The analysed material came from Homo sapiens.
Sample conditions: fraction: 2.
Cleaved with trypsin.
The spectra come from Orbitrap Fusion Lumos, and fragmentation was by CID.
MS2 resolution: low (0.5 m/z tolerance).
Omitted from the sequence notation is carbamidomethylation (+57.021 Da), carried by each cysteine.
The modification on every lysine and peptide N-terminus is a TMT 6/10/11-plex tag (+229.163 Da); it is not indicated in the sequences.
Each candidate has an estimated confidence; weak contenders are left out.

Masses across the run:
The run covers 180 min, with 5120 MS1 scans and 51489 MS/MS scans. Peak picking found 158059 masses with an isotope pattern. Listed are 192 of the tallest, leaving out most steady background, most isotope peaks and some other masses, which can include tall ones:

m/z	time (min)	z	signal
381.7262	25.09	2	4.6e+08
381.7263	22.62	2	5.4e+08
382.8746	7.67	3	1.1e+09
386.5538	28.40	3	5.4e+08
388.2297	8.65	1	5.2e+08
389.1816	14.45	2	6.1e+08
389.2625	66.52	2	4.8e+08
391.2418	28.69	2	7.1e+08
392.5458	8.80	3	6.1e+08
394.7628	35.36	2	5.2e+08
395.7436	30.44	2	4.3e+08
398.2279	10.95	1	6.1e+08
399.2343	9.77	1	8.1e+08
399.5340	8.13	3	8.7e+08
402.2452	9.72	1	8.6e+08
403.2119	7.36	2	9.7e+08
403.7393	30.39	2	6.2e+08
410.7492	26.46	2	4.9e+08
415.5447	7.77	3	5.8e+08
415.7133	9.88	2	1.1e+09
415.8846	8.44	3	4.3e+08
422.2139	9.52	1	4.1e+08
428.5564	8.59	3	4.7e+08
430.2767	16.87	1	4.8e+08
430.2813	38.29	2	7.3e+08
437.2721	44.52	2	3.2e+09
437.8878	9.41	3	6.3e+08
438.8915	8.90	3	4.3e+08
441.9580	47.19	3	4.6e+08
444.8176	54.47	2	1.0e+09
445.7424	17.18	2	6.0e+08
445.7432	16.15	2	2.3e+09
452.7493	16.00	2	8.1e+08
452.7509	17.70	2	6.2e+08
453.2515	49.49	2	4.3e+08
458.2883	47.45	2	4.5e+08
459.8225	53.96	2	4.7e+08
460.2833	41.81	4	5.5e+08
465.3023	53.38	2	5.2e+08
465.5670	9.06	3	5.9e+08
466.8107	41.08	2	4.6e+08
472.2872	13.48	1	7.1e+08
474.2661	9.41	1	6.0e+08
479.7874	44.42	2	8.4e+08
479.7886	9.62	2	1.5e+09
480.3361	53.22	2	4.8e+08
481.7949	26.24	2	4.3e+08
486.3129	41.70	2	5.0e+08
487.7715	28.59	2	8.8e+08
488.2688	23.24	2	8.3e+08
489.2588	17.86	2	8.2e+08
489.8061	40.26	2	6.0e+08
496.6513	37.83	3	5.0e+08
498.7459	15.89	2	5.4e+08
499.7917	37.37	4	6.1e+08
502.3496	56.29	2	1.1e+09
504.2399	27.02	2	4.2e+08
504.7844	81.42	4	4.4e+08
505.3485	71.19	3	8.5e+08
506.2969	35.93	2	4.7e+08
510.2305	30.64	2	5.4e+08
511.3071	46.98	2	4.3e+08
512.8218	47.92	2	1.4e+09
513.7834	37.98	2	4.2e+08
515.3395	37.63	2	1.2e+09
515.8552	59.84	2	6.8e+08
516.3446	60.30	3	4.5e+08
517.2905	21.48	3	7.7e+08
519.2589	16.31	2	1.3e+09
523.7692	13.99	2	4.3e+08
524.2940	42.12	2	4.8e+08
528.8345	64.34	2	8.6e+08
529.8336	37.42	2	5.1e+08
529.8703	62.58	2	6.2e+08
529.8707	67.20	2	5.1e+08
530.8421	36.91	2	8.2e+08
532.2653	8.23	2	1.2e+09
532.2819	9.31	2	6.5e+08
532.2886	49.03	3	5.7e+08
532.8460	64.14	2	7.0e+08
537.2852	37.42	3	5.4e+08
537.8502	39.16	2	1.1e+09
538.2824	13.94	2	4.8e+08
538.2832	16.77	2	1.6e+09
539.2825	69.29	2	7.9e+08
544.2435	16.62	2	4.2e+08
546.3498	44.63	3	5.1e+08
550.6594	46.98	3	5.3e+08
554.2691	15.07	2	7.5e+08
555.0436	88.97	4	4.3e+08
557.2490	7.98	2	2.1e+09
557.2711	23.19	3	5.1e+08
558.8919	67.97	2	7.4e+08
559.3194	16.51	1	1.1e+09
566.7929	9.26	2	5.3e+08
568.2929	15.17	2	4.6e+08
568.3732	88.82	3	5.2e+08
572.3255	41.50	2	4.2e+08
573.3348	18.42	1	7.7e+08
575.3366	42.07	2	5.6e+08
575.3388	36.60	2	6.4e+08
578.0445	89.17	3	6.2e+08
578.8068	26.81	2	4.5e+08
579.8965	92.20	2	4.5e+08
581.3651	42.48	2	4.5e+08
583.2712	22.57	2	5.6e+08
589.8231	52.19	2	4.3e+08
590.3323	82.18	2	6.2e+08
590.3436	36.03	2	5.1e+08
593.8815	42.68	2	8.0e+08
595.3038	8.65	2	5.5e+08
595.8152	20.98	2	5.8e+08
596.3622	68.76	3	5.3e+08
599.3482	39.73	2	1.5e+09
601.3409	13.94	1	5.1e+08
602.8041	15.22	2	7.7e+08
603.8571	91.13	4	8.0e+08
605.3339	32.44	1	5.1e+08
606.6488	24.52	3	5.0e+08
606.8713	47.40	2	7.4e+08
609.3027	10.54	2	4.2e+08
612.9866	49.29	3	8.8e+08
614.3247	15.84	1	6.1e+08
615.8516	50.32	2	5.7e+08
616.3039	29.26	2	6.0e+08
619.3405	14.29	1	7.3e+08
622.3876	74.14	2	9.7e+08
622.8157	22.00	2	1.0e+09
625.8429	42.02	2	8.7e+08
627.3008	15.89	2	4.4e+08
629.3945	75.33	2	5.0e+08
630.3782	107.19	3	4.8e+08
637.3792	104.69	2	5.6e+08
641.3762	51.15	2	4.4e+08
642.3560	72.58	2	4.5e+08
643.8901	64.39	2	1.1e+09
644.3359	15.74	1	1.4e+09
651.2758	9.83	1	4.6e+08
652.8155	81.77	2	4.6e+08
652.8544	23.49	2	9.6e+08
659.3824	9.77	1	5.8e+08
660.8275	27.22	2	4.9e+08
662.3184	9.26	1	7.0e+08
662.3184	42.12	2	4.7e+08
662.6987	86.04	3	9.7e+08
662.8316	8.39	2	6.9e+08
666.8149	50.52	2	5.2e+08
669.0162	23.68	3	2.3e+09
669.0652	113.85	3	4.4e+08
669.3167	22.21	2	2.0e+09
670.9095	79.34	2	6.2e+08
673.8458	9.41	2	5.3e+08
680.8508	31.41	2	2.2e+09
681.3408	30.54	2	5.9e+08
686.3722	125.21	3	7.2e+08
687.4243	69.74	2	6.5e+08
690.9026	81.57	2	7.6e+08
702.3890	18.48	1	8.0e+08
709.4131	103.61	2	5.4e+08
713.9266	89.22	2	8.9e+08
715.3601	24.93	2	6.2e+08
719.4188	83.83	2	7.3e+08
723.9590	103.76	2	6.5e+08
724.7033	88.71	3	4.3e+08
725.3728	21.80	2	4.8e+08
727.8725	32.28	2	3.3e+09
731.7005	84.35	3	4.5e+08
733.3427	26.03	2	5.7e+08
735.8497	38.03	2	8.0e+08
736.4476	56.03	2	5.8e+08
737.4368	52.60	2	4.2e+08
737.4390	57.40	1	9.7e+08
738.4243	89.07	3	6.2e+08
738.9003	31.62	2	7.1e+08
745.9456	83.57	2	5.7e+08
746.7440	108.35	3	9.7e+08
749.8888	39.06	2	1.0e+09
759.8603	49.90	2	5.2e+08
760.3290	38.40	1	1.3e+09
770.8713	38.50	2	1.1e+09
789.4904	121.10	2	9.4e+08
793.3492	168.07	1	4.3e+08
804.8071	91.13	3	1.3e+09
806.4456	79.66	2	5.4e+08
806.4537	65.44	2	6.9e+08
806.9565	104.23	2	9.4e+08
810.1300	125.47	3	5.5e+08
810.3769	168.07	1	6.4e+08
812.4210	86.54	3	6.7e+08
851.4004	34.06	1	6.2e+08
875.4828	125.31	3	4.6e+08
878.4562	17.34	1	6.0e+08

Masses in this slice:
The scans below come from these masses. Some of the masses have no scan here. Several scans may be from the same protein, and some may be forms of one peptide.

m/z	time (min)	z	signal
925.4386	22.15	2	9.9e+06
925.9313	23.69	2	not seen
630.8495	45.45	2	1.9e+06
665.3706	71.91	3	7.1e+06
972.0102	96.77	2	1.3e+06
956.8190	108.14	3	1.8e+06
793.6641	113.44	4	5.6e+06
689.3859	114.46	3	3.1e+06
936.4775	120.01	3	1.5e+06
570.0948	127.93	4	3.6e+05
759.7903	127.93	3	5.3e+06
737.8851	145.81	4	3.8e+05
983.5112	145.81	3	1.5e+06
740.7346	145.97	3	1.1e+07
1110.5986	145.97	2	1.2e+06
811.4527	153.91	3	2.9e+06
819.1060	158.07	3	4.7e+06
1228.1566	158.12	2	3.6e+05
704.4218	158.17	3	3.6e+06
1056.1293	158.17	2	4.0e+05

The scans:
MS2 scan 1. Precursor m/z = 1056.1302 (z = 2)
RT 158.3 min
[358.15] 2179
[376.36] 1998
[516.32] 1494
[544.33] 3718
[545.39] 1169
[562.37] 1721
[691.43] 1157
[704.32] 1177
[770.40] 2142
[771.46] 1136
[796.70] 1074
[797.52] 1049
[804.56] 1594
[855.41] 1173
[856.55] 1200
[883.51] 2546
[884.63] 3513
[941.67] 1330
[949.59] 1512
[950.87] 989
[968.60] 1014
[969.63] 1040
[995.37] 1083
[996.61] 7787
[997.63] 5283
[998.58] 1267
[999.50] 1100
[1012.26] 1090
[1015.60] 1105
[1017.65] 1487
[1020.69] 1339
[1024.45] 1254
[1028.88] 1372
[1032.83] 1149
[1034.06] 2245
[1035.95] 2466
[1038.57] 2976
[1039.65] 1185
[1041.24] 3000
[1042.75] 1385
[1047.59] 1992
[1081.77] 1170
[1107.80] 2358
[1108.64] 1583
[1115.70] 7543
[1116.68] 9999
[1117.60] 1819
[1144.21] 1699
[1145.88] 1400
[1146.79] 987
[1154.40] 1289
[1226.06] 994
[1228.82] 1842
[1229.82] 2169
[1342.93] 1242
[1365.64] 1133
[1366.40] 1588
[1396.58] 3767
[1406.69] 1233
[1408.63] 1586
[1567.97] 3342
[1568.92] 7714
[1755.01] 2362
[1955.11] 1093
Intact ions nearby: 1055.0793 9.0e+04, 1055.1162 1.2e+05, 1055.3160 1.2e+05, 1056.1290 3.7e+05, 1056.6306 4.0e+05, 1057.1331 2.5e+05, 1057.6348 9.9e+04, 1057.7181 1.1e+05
Ions assigned: 376.36 y1, 562.37 y3, 691.43 y4, 804.56 y5, 1115.70 y8, 1228.82 y9, 1567.97 y12, 358.15 b1, 544.33 b2, 770.40 b4, 883.51 b5, 996.61 b6, 516.32 a2, 968.60 a6, 771.46 b4 iso1, 997.63 b6 iso1
Hits: {"QWPELIPTLIESVK": "confident"}
Protein: Importin-11 (IPO11, Q9UI26)

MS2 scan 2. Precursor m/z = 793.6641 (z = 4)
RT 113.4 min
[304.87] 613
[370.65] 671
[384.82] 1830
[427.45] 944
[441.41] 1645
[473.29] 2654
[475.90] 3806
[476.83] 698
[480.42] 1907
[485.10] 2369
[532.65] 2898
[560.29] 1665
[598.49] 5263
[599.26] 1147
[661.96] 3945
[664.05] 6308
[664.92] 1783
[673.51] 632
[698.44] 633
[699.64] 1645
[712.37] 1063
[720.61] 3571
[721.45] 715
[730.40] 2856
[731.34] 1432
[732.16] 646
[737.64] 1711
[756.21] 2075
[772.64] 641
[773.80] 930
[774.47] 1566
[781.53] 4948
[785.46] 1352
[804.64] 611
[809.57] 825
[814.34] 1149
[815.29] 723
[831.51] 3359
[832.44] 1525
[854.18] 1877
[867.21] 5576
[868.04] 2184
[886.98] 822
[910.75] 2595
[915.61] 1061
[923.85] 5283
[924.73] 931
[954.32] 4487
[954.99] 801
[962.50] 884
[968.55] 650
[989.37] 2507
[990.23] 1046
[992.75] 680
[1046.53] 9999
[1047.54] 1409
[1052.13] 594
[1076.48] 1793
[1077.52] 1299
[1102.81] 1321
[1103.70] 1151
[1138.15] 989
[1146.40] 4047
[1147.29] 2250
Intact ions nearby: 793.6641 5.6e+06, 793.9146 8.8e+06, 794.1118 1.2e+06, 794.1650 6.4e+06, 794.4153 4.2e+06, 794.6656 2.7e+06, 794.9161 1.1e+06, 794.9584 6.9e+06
Ions assigned: 730.40 y6, 962.50 y8, 1076.48 y9, 867.21 y13++, 923.85 y14++, 989.37 y15++, 1102.81 y17++, 1146.40 y18++, 480.42 b2, 304.87 b3++, 384.82 b4++, 441.41 b5++, 968.55 b6, 485.10 b6++, 598.49 b8++, 664.05 b9++, 720.61 b10++, 756.21 b11++, 661.96 b13+++, 699.64 b14+++, 737.64 b15+++, 781.53 b16+++, 712.37 y6-H2O, 814.34 y7-NH3, 804.64 b12-H2O++, 831.51 y7 or y12++, 731.34 y6 iso1, 815.29 y7-NH3 iso1, 1077.52 y9 iso1
Hits: {"IHQCISINMLADKLNMTPEEAER": "confident"}
Protein: Eukaryotic translation initiation factor 3 subunit E (EIF3E, P60228)

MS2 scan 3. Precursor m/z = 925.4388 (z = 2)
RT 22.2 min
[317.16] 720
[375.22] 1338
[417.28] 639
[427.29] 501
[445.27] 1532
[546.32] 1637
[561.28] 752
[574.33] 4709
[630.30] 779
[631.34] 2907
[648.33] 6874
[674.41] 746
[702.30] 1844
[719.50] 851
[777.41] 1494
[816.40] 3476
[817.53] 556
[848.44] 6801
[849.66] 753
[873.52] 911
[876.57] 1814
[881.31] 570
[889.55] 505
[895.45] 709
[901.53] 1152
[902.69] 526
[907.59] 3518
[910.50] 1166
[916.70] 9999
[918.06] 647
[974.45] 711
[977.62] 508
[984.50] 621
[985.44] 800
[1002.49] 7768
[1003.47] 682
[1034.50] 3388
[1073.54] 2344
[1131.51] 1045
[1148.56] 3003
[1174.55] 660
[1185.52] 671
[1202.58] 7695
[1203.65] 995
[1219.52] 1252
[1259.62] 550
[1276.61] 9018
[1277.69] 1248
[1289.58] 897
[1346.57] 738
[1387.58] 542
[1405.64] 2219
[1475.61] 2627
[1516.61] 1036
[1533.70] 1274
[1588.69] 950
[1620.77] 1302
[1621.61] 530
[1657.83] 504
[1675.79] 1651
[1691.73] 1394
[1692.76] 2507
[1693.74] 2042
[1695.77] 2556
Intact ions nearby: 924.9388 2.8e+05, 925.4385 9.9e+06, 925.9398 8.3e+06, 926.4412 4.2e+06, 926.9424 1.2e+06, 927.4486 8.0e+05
Ions assigned: 375.22 y3, 561.28 y5, 648.33 y6, 777.41 y7, 848.44 y8, 977.62 y9, 1034.50 y10, 1148.56 y11, 1219.52 y12, 1276.61 y13, 1405.64 y14, 1533.70 y15, 317.16 b1, 445.27 b2, 574.33 b3, 631.34 b4, 702.30 b5, 816.40 b6, 873.52 b7, 1002.49 b8, 1073.54 b9, 1202.58 b10, 1289.58 b11, 1346.57 b12, 1475.61 b13, 1588.69 b14, 1675.79 b15, 1131.51 y11-NH3, 1259.62 y13-NH3, 1387.58 y14-H2O, 1516.61 y15-NH3, 427.29 b2-H2O, 984.50 b8-H2O, 985.44 b8-NH3, 1185.52 b10-NH3, 1657.83 b15-H2O, 417.28 a2, 546.32 a3, 674.41 a5, 974.45 a8, 1174.55 a10, 916.70 p-H2O++, 817.53 b6 iso1, 1003.47 b8 iso1, 1203.65 b10 iso1, 1277.69 y13 iso1
Hits: {"SQEGANGEAESGELSR": "confident"}
Protein: Rab GTPase-binding effector protein 2 (RABEP2, Q9H5N1)

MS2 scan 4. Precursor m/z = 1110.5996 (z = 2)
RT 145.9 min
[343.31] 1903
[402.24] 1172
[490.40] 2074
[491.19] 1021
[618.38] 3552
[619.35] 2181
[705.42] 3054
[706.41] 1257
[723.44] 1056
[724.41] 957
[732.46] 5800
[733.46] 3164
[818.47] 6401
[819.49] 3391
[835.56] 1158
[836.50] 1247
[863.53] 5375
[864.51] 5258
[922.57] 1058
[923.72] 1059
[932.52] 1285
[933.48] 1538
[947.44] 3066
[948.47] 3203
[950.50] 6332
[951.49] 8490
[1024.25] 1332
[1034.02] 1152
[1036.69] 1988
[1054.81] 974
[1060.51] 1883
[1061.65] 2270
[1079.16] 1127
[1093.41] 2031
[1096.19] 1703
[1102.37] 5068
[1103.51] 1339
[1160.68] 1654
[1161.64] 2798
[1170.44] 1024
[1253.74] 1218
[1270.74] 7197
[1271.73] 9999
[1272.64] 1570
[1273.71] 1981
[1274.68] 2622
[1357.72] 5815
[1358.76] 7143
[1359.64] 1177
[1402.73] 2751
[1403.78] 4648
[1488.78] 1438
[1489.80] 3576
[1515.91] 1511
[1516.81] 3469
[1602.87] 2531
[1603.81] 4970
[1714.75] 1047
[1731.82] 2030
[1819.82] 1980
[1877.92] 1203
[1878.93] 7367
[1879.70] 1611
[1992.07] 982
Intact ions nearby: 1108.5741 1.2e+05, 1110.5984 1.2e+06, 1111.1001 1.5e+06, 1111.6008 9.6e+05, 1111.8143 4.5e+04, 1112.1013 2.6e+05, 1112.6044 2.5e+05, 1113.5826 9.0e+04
Ions assigned: 402.24 y3, 705.42 y6, 818.47 y7, 947.44 y8, 1060.51 y9, 1270.74 y11, 1357.72 y12, 1488.78 y13, 1877.92 y16, 343.31 b1, 490.40 b2, 732.46 b4, 863.53 b5, 950.50 b6, 1160.68 b8, 1273.71 b9, 1402.73 b10, 1515.91 b11, 1253.74 y11-NH3, 932.52 b6-H2O, 933.48 b6-NH3, 835.56 a5, 922.57 a6, 618.38 y5 or b3, 1602.87 y14 or b12, 706.41 y6 iso1, 733.46 b4 iso1, 819.49 y7 iso1
Hits: {"IFQNMSPLLELSSENLR": "confident"}
Protein: Importin-11 (IPO11, Q9UI26)

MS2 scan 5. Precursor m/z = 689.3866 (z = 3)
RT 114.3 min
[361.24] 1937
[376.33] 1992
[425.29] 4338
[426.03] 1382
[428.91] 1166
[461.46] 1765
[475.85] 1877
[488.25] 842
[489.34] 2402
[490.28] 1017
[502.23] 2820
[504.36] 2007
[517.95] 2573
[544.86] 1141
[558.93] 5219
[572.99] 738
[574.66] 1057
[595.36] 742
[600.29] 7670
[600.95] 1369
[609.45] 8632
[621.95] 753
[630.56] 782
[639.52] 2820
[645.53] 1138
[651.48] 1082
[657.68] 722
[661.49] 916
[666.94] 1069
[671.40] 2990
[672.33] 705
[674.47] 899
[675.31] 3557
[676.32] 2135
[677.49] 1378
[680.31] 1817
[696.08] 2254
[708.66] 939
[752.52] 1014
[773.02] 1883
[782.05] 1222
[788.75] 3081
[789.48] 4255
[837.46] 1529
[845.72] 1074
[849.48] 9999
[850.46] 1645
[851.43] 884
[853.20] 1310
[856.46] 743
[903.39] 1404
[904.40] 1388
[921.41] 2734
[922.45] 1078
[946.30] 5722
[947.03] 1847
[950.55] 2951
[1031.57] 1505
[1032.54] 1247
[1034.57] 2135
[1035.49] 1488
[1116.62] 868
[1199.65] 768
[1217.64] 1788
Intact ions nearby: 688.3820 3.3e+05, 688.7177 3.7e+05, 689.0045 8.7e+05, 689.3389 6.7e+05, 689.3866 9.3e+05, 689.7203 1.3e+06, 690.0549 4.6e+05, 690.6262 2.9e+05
Ions assigned: 376.33 y1, 504.36 y2, 651.48 y3, 752.52 y4, 849.48 y5, 425.29 y5++, 950.55 y6, 475.85 y6++, 856.46 b6, 428.91 b6++, 502.23 b7++, 1116.62 b8, 558.93 b8++, 1217.64 b9, 609.45 b9++, 657.68 b10++, 708.66 b11++, 782.05 b12++, 1199.65 b9-H2O, 600.29 b9-H2O++, 773.02 b12-H2O++, 850.46 y5 iso1
Hits: {"DHGGFLFITPTFQK": "confident"}
Protein: Zinc finger FYVE domain-containing protein 16 (ZFYVE16, Q7Z3T8)

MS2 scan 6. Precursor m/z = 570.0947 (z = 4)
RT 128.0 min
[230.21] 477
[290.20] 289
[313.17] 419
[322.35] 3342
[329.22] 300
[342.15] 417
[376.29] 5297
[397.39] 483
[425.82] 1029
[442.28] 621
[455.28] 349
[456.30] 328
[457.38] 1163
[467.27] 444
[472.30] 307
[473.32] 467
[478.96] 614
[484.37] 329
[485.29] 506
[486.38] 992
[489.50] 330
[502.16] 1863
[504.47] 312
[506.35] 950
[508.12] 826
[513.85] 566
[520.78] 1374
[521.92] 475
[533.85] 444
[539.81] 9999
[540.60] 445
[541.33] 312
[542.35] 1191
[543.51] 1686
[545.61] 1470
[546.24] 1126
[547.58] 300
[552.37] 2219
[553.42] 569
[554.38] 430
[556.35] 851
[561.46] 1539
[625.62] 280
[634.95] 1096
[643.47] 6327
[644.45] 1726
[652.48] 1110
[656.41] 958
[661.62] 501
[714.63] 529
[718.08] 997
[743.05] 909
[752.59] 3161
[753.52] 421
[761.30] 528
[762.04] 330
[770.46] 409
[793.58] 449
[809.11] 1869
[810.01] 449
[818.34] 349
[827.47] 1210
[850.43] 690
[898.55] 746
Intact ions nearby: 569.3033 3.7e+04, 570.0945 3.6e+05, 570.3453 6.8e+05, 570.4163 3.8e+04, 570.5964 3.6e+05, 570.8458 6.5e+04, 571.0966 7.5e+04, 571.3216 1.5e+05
Ions assigned: 376.29 y1, 489.50 y2, 546.24 y3, 643.47 y4, 322.35 y4++, 714.63 y12++, 743.05 y13++, 486.38 b2, 793.58 b5, 850.43 b6, 561.46 b9++, 718.08 b12++, 552.37 b9-H2O++, 752.59 b13-H2O++, 809.11 b14-H2O++, 652.48 b11-H2O++ or a4, 644.45 y4 iso1
Hits: {"QQPPLGPSSSLLSLPGLK": "fairly confident"}
Protein: TBC1 domain family member 10B (TBC1D10B, Q4KMP7)

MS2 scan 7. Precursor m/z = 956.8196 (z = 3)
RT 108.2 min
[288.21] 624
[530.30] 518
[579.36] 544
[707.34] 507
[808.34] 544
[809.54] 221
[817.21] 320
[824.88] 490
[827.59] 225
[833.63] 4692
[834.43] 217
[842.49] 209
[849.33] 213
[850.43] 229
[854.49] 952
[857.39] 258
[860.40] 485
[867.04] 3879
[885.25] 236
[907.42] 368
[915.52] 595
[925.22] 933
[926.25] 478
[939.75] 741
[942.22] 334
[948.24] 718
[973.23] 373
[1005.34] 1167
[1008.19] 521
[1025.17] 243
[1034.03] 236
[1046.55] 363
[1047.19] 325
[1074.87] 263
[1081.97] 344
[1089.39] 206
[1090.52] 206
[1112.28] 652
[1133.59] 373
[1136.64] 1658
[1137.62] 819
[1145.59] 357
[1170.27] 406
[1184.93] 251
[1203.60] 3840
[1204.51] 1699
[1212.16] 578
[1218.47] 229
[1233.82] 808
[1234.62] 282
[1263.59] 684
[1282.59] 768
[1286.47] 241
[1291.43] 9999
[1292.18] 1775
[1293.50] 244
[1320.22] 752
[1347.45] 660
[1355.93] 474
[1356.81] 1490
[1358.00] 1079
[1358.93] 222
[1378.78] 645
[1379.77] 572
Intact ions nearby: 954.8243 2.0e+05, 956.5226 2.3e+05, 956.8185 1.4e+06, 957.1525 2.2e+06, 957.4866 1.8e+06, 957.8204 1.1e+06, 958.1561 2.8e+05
Ions assigned: 288.21 y2, 860.40 y7, 1136.64 y9, 833.63 y12++, 1008.19 y15++, 1145.59 y17++, 579.36 b3, 707.34 b4, 854.49 b5, 1203.60 b8, 867.04 b11++, 1005.34 b13++, 1112.28 b15++, 1233.82 b17++, 842.49 y7-H2O, 1291.43 b18++ or y19++, 1137.62 y9 iso1, 1204.51 b8 iso1
Hits: {"GYEQFAYDGKDYLTLNEDLR": "confident"}
Protein: HLA class I histocompatibility antigen, alpha chain E (HLA-E, P13747)

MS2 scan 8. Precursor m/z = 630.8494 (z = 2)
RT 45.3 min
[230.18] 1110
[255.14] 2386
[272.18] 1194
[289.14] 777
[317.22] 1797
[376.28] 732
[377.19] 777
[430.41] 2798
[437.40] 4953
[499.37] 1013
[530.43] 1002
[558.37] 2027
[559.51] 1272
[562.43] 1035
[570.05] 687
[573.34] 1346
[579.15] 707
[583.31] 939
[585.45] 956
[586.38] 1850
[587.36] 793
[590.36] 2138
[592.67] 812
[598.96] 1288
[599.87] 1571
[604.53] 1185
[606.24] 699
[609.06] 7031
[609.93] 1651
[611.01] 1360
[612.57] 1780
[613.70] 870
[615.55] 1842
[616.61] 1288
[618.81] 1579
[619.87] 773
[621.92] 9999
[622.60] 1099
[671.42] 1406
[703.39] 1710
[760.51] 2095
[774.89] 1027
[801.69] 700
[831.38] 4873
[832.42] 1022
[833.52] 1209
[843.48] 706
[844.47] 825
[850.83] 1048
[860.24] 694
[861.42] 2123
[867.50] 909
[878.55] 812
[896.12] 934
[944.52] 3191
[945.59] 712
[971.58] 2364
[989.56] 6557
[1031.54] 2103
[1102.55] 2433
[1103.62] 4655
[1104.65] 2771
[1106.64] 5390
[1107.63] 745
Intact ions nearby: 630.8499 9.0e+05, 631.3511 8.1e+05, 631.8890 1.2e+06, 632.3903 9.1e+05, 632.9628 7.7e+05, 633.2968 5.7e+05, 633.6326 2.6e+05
Ions assigned: 272.18 y2, 558.37 y5, 671.42 y6, 831.38 y7, 944.52 y8, 317.22 b1, 430.41 b2, 590.36 b3, 703.39 b4, 760.51 b5, 861.42 b6, 989.56 b7, 255.14 y2-NH3, 843.48 b6-H2O, 971.58 b7-H2O, 289.14 a1, 562.43 a3, 833.52 a6, 621.92 p-H2O++, 832.42 y7 iso1, 945.59 y8 iso1
Hits: {"SICIGTQPR": "confident"}
Protein: Suppressor of fused homolog (SUFU, Q9UMX1)

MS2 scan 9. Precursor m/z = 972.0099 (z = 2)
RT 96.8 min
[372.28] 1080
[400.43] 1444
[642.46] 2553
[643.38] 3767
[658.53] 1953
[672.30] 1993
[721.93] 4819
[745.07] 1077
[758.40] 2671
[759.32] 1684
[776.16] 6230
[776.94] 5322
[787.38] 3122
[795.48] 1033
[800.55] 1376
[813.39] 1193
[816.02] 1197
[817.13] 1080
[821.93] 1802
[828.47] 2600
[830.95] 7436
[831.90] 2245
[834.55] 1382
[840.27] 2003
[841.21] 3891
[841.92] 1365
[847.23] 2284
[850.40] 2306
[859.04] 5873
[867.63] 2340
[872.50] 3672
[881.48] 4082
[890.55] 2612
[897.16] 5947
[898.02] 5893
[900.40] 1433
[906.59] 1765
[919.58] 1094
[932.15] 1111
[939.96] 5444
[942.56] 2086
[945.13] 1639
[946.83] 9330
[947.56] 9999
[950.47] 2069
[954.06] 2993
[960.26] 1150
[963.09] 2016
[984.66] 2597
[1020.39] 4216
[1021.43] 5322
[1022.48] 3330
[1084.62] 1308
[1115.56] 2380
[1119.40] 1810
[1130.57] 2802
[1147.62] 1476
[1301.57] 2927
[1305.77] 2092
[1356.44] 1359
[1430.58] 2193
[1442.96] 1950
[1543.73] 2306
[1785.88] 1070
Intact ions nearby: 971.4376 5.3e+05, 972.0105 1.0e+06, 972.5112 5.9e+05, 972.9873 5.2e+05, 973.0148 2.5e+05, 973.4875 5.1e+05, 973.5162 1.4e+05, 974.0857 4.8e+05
Ions assigned: 1115.56 y9, 1301.57 y11, 1430.58 y12, 1543.73 y13, 400.43 b2, 642.46 b4, 828.47 b6, 984.66 b7, 1147.62 b8, 1442.96 b11, 721.93 b11++, 787.38 b12++, 830.95 b13++, 881.48 b14++, 1130.57 b8-NH3, 372.28 a2, 800.55 a6, 963.09 p-H2O++
Hits: {"GIIEGERYPVVMSTY": "confident"}
Protein: Importin-11 (IPO11, Q9UI26)

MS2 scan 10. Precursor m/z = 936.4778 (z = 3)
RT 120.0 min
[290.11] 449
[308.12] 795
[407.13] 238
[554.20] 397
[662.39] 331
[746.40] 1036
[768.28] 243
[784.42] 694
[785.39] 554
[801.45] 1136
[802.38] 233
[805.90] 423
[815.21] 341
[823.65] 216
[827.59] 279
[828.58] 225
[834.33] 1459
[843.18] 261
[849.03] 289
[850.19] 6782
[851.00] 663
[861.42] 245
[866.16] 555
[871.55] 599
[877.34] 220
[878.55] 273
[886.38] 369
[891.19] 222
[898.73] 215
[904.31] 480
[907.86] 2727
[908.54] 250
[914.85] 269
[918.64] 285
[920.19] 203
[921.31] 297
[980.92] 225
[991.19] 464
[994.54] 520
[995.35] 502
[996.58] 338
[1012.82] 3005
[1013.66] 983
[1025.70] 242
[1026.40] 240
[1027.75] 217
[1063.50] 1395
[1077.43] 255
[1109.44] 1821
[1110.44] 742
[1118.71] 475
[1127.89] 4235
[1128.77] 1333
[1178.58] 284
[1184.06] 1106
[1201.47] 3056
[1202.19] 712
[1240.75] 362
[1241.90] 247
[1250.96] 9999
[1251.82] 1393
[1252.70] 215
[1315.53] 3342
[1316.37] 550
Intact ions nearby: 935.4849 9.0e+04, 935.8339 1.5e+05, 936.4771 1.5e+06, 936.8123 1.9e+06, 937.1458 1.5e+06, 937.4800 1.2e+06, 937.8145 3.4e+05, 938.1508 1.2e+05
Ions assigned: 308.12 y2, 407.13 y3, 554.20 y4, 784.42 y6, 994.54 y8, 1109.44 y9, 866.16 y12++, 991.19 y14++, 827.59 b5, 1178.58 b8, 850.19 b10++, 907.86 b11++, 1012.82 b13++, 1063.50 b14++, 1127.89 b15++, 1201.47 b16++, 1250.96 b17++, 1315.53 b18++, 290.11 y2-H2O, 1110.44 y9 iso1
Hits: {"VIQQESYTYKDPITEFVEC": "confident"}
Protein: Eukaryotic translation initiation factor 3 subunit E (EIF3E, P60228)

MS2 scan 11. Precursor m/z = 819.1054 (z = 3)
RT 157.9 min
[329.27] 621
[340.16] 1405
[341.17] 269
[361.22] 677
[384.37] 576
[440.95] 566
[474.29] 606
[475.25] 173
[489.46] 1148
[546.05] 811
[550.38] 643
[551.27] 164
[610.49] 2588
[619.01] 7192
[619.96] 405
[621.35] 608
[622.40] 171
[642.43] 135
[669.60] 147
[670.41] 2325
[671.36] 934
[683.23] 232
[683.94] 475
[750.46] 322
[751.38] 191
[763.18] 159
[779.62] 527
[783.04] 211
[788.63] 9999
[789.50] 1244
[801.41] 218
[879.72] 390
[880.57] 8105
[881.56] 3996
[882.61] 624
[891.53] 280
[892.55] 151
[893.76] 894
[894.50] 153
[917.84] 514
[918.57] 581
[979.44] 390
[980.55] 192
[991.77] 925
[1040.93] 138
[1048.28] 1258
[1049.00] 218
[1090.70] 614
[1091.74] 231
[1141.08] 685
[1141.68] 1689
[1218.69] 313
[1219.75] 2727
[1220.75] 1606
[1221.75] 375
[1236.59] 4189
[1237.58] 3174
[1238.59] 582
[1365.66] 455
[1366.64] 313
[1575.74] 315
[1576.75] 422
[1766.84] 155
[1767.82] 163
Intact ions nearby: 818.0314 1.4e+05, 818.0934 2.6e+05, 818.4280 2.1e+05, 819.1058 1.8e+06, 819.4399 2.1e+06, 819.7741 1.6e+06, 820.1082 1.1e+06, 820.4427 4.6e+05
Ions assigned: 361.22 y2, 474.29 y3, 621.35 y4, 750.46 y5, 979.44 y7, 1236.59 y9, 619.01 y9++, 1365.66 y10, 683.23 y10++, 1575.74 y12, 788.63 y12++, 893.76 y14++, 329.27 b1, 670.41 b4, 880.57 b6, 489.46 b7++, 1090.70 b8, 546.05 b8++, 1219.75 b9, 610.49 b9++, 991.77 b15++, 1048.28 b16++, 1141.08 b17++, 1218.69 y9-H2O, 475.25 y3 iso1, 622.40 y4 iso1, 671.36 b4 iso1, 751.38 y5 iso1, 881.56 b6 iso1, 980.55 y7 iso1, 1091.74 b8 iso1, 1220.75 b9 iso1, 1237.58 y9 iso1, 1366.64 y10 iso1
Hits: {"VPPFPLPLEPCTQEFLWR": "confident"}
Protein: General transcription factor 3C polypeptide 1 (GTF3C1, Q12789)

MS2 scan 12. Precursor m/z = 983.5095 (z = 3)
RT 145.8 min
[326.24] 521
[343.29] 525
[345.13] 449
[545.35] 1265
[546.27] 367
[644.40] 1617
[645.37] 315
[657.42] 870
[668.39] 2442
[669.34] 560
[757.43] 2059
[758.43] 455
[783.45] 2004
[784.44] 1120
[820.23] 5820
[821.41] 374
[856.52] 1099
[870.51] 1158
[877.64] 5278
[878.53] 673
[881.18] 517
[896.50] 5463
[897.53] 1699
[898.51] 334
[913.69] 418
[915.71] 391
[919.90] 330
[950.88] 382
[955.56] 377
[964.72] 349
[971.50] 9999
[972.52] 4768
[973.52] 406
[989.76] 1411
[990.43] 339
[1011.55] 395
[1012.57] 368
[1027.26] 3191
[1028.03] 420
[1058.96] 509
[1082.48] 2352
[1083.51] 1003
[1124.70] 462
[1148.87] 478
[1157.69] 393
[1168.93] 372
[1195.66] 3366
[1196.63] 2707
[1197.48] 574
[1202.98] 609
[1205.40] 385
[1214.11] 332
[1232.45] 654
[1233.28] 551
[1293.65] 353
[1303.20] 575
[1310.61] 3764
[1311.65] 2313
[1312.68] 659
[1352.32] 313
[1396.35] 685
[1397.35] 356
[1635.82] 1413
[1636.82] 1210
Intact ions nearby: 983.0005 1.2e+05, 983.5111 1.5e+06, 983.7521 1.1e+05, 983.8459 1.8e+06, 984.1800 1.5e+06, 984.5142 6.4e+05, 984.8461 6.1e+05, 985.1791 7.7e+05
Ions assigned: 896.50 y8, 1011.55 y9, 1124.70 y10, 1195.66 y11, 1310.61 y12, 1635.82 y15, 989.76 y17++, 345.13 b1, 545.35 b3, 644.40 b4, 757.43 b5, 856.52 b6, 971.50 b7, 657.42 b9++, 820.23 b12++, 877.64 b13++, 1027.26 b16++, 1214.11 b20++, 1352.32 b22++, 546.27 b3 iso1, 645.37 b4 iso1, 758.43 b5 iso1, 897.53 y8 iso1, 972.52 b7 iso1, 1196.63 y11 iso1, 1311.65 y12 iso1, 1636.82 y15 iso1
Hits: {"DAEVIVDWRPLDDALDSSSILYAR": "confident"}
Protein: TBC1 domain family member 15 (TBC1D15, Q8TC07)

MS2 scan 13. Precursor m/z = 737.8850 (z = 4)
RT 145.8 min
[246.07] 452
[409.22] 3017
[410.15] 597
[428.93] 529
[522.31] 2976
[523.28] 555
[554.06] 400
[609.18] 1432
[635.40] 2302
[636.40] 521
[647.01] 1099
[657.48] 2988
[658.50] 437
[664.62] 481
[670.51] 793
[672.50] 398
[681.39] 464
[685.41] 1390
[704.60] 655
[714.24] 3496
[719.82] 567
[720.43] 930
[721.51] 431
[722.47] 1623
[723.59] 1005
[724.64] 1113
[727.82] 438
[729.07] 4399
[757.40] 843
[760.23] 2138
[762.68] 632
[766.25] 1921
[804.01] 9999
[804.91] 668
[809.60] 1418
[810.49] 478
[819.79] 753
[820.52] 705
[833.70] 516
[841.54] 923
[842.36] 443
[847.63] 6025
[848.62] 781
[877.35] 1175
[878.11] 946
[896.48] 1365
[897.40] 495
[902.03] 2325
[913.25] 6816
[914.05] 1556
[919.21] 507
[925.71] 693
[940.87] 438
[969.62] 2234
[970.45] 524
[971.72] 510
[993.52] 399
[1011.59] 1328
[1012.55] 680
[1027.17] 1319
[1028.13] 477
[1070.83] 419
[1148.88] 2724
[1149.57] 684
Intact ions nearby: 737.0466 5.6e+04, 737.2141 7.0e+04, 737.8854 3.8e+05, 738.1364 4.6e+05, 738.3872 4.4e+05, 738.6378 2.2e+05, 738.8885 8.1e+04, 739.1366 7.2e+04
The same neutral mass as scan 12, at another charge and at about the same time. Recurring here: that scan's b5, b9++, b13++, b16++, y8 and y9.
Ions assigned: 246.07 y2, 409.22 y3, 522.31 y4, 635.40 y5, 722.47 y6, 896.48 y8, 1011.59 y9, 757.40 b5, 657.48 b9++, 877.35 b13++, 913.25 b14++, 969.62 b15++, 1027.17 b16++, 993.52 y9-H2O, 647.01 y12-H2O++, 809.60 y7 or y15-H2O++, 410.15 y3 iso1, 523.28 y4 iso1, 636.40 y5 iso1, 897.40 y8 iso1, 1012.55 y9 iso1
Hits: {"DAEVIVDWRPLDDALDSSSILYAR": "confident"}
Protein: TBC1 domain family member 15 (TBC1D15, Q8TC07)

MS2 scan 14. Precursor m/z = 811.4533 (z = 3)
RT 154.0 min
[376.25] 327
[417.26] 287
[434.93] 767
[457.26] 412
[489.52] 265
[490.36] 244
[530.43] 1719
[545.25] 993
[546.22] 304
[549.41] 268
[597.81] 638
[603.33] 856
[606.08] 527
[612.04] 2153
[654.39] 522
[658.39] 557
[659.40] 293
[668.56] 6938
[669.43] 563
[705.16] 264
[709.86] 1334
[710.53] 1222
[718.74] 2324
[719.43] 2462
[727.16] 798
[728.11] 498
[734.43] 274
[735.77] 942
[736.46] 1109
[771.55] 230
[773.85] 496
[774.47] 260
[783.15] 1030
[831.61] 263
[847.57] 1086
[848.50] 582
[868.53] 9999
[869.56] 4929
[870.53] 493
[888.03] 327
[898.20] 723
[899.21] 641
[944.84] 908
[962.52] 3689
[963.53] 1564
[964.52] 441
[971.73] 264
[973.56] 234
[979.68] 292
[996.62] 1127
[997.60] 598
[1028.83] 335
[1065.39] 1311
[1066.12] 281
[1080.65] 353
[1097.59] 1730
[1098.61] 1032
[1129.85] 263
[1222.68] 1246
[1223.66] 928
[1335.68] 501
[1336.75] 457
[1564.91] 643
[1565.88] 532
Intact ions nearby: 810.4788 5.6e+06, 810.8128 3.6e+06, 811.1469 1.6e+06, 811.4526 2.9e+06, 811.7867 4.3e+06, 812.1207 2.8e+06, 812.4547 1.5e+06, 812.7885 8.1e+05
Ions assigned: 417.26 y3, 545.25 y4, 658.39 y5, 771.55 y6, 868.53 y7, 434.93 y7++, 996.62 y8, 1097.59 y9, 549.41 y9++, 606.08 y10++, 735.77 y12++, 734.43 b4, 847.57 b5, 962.52 b6, 530.43 b7++, 1222.68 b8, 612.04 b8++, 1335.68 b9, 668.56 b9++, 718.74 b10++, 1564.91 b11, 783.15 b11++, 831.61 b12++, 888.03 b13++, 944.84 b14++, 1065.39 b16++, 1129.85 b17++, 1080.65 y9-NH3, 709.86 b10-H2O++, 546.22 y4 iso1, 848.50 b5 iso1, 869.56 y7 iso1, 963.53 b6 iso1, 997.60 y8 iso1, 1098.61 y9 iso1, 1223.66 b8 iso1, 1336.75 b9 iso1, 1565.88 b11 iso1
Hits: {"LMPYLDPYITQPIIQIER": "confident"}
Protein: Phosphoinositide 3-kinase regulatory subunit 4 (PIK3R4, Q99570)

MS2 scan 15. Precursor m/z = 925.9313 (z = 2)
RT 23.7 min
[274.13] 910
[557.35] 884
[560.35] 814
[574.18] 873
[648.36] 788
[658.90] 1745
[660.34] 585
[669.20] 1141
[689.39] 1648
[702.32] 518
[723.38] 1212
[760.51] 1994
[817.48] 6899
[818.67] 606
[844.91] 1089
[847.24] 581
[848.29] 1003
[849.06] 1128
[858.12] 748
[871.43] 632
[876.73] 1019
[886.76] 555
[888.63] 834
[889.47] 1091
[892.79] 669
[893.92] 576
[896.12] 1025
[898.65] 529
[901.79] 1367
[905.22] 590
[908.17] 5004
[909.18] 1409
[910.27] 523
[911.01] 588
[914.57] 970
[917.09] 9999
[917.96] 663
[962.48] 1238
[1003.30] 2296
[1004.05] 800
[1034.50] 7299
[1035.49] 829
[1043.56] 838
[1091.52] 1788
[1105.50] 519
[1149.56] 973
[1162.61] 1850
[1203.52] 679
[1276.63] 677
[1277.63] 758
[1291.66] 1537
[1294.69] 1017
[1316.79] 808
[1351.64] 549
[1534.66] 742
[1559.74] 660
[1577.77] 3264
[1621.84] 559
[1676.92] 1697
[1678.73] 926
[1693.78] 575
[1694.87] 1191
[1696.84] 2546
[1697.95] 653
Compared with scan 3, the neutral mass is about 0.98 Da heavier. Shared peaks include scan 3's b3, b5, y6, y8 and y10.
Ions assigned: 648.36 y6, 848.29 y8, 1034.50 y10, 1149.56 y11, 1277.63 y13, 1534.66 y15, 574.18 b3, 702.32 b5, 817.48 b6, 1003.30 b8, 1676.92 b15, 760.51 y7-NH3, 557.35 b3-NH3, 917.09 p-H2O++, 818.67 b6 iso1, 1035.49 y10 iso1
Hits: {"SQEGAN[Deamidated]GEAESGELSR": "leaning"}
Protein: Rab GTPase-binding effector protein 2 (RABEP2, Q9H5N1), if the peptide is right

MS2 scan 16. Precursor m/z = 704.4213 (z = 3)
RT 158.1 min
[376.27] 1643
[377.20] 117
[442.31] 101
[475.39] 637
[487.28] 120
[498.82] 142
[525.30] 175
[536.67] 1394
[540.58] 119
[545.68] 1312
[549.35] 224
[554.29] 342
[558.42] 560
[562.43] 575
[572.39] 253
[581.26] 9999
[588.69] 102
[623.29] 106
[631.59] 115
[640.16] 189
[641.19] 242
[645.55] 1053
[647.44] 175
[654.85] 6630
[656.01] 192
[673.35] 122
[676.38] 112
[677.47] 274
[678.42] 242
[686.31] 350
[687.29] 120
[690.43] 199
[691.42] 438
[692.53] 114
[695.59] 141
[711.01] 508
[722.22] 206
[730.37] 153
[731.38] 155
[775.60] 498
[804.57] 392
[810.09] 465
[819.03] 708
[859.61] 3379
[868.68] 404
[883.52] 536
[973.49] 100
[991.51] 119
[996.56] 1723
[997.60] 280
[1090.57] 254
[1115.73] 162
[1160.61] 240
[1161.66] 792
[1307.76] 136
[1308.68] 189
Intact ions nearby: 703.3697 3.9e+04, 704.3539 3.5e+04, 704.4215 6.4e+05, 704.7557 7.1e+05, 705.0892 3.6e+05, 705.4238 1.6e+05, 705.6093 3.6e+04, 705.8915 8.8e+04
Same neutral mass as scan 1, in a different charge state and at about the same time. The peaks in common include that scan's b5, b6, y1, y3, y4, y5 and y8.
Ions assigned: 376.27 y1, 475.39 y2, 562.43 y3, 691.42 y4, 804.57 y5, 1115.73 y8, 558.42 y8++, 883.52 b5, 996.56 b6, 1307.76 b9, 654.85 b9++, 711.01 b10++, 819.03 b12++, 549.35 y8-H2O++, 645.55 b9-H2O++, 810.09 b12-H2O++, 859.61 b13-H2O++, 377.20 y1 iso1, 692.53 y4 iso1, 997.60 b6 iso1
Hits: {"QWPELIPTLIESVK": "confident"}
Protein: Importin-11 (IPO11, Q9UI26)

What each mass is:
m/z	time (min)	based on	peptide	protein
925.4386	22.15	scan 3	SQEGANGEAESGELSR	RABEP2
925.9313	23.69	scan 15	SQEGAN[Deamidated]GEAESGELSR (uncertain)	RABEP2, if the peptide is right
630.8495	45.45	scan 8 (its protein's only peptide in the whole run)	SICIGTQPR	SUFU (rests on one peptide)
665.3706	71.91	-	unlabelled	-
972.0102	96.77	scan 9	GIIEGERYPVVMSTY	IPO11
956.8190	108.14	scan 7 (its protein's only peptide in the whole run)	GYEQFAYDGKDYLTLNEDLR	HLA-E (rests on one peptide)
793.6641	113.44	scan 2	IHQCISINMLADKLNMTPEEAER	EIF3E
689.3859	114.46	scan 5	DHGGFLFITPTFQK	ZFYVE16
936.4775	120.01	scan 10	VIQQESYTYKDPITEFVEC	EIF3E
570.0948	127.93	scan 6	QQPPLGPSSSLLSLPGLK	TBC1D10B
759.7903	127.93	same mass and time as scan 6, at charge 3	QQPPLGPSSSLLSLPGLK	TBC1D10B
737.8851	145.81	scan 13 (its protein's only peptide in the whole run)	DAEVIVDWRPLDDALDSSSILYAR	TBC1D15 (rests on one peptide)
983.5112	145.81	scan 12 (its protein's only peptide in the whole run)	DAEVIVDWRPLDDALDSSSILYAR	TBC1D15 (rests on one peptide)
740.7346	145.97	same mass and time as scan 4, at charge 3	IFQNMSPLLELSSENLR	IPO11
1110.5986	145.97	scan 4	IFQNMSPLLELSSENLR	IPO11
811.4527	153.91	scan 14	LMPYLDPYITQPIIQIER	PIK3R4
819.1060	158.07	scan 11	VPPFPLPLEPCTQEFLWR	GTF3C1
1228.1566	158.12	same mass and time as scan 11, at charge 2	VPPFPLPLEPCTQEFLWR	GTF3C1
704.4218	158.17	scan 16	QWPELIPTLIESVK	IPO11
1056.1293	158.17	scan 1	QWPELIPTLIESVK	IPO11

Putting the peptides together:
- Scans 1, 4, 9 and 16: 3 peptides of Importin-11 (IPO11, Q9UI26). These scans cover residues 124-137, 688-704 and 777-791 of its 975 residues.
- Scans 2 and 10: 2 peptides of Eukaryotic translation initiation factor 3 subunit E (EIF3E, P60228). These scans cover residues 280-298 and 347-369 of its 445 residues.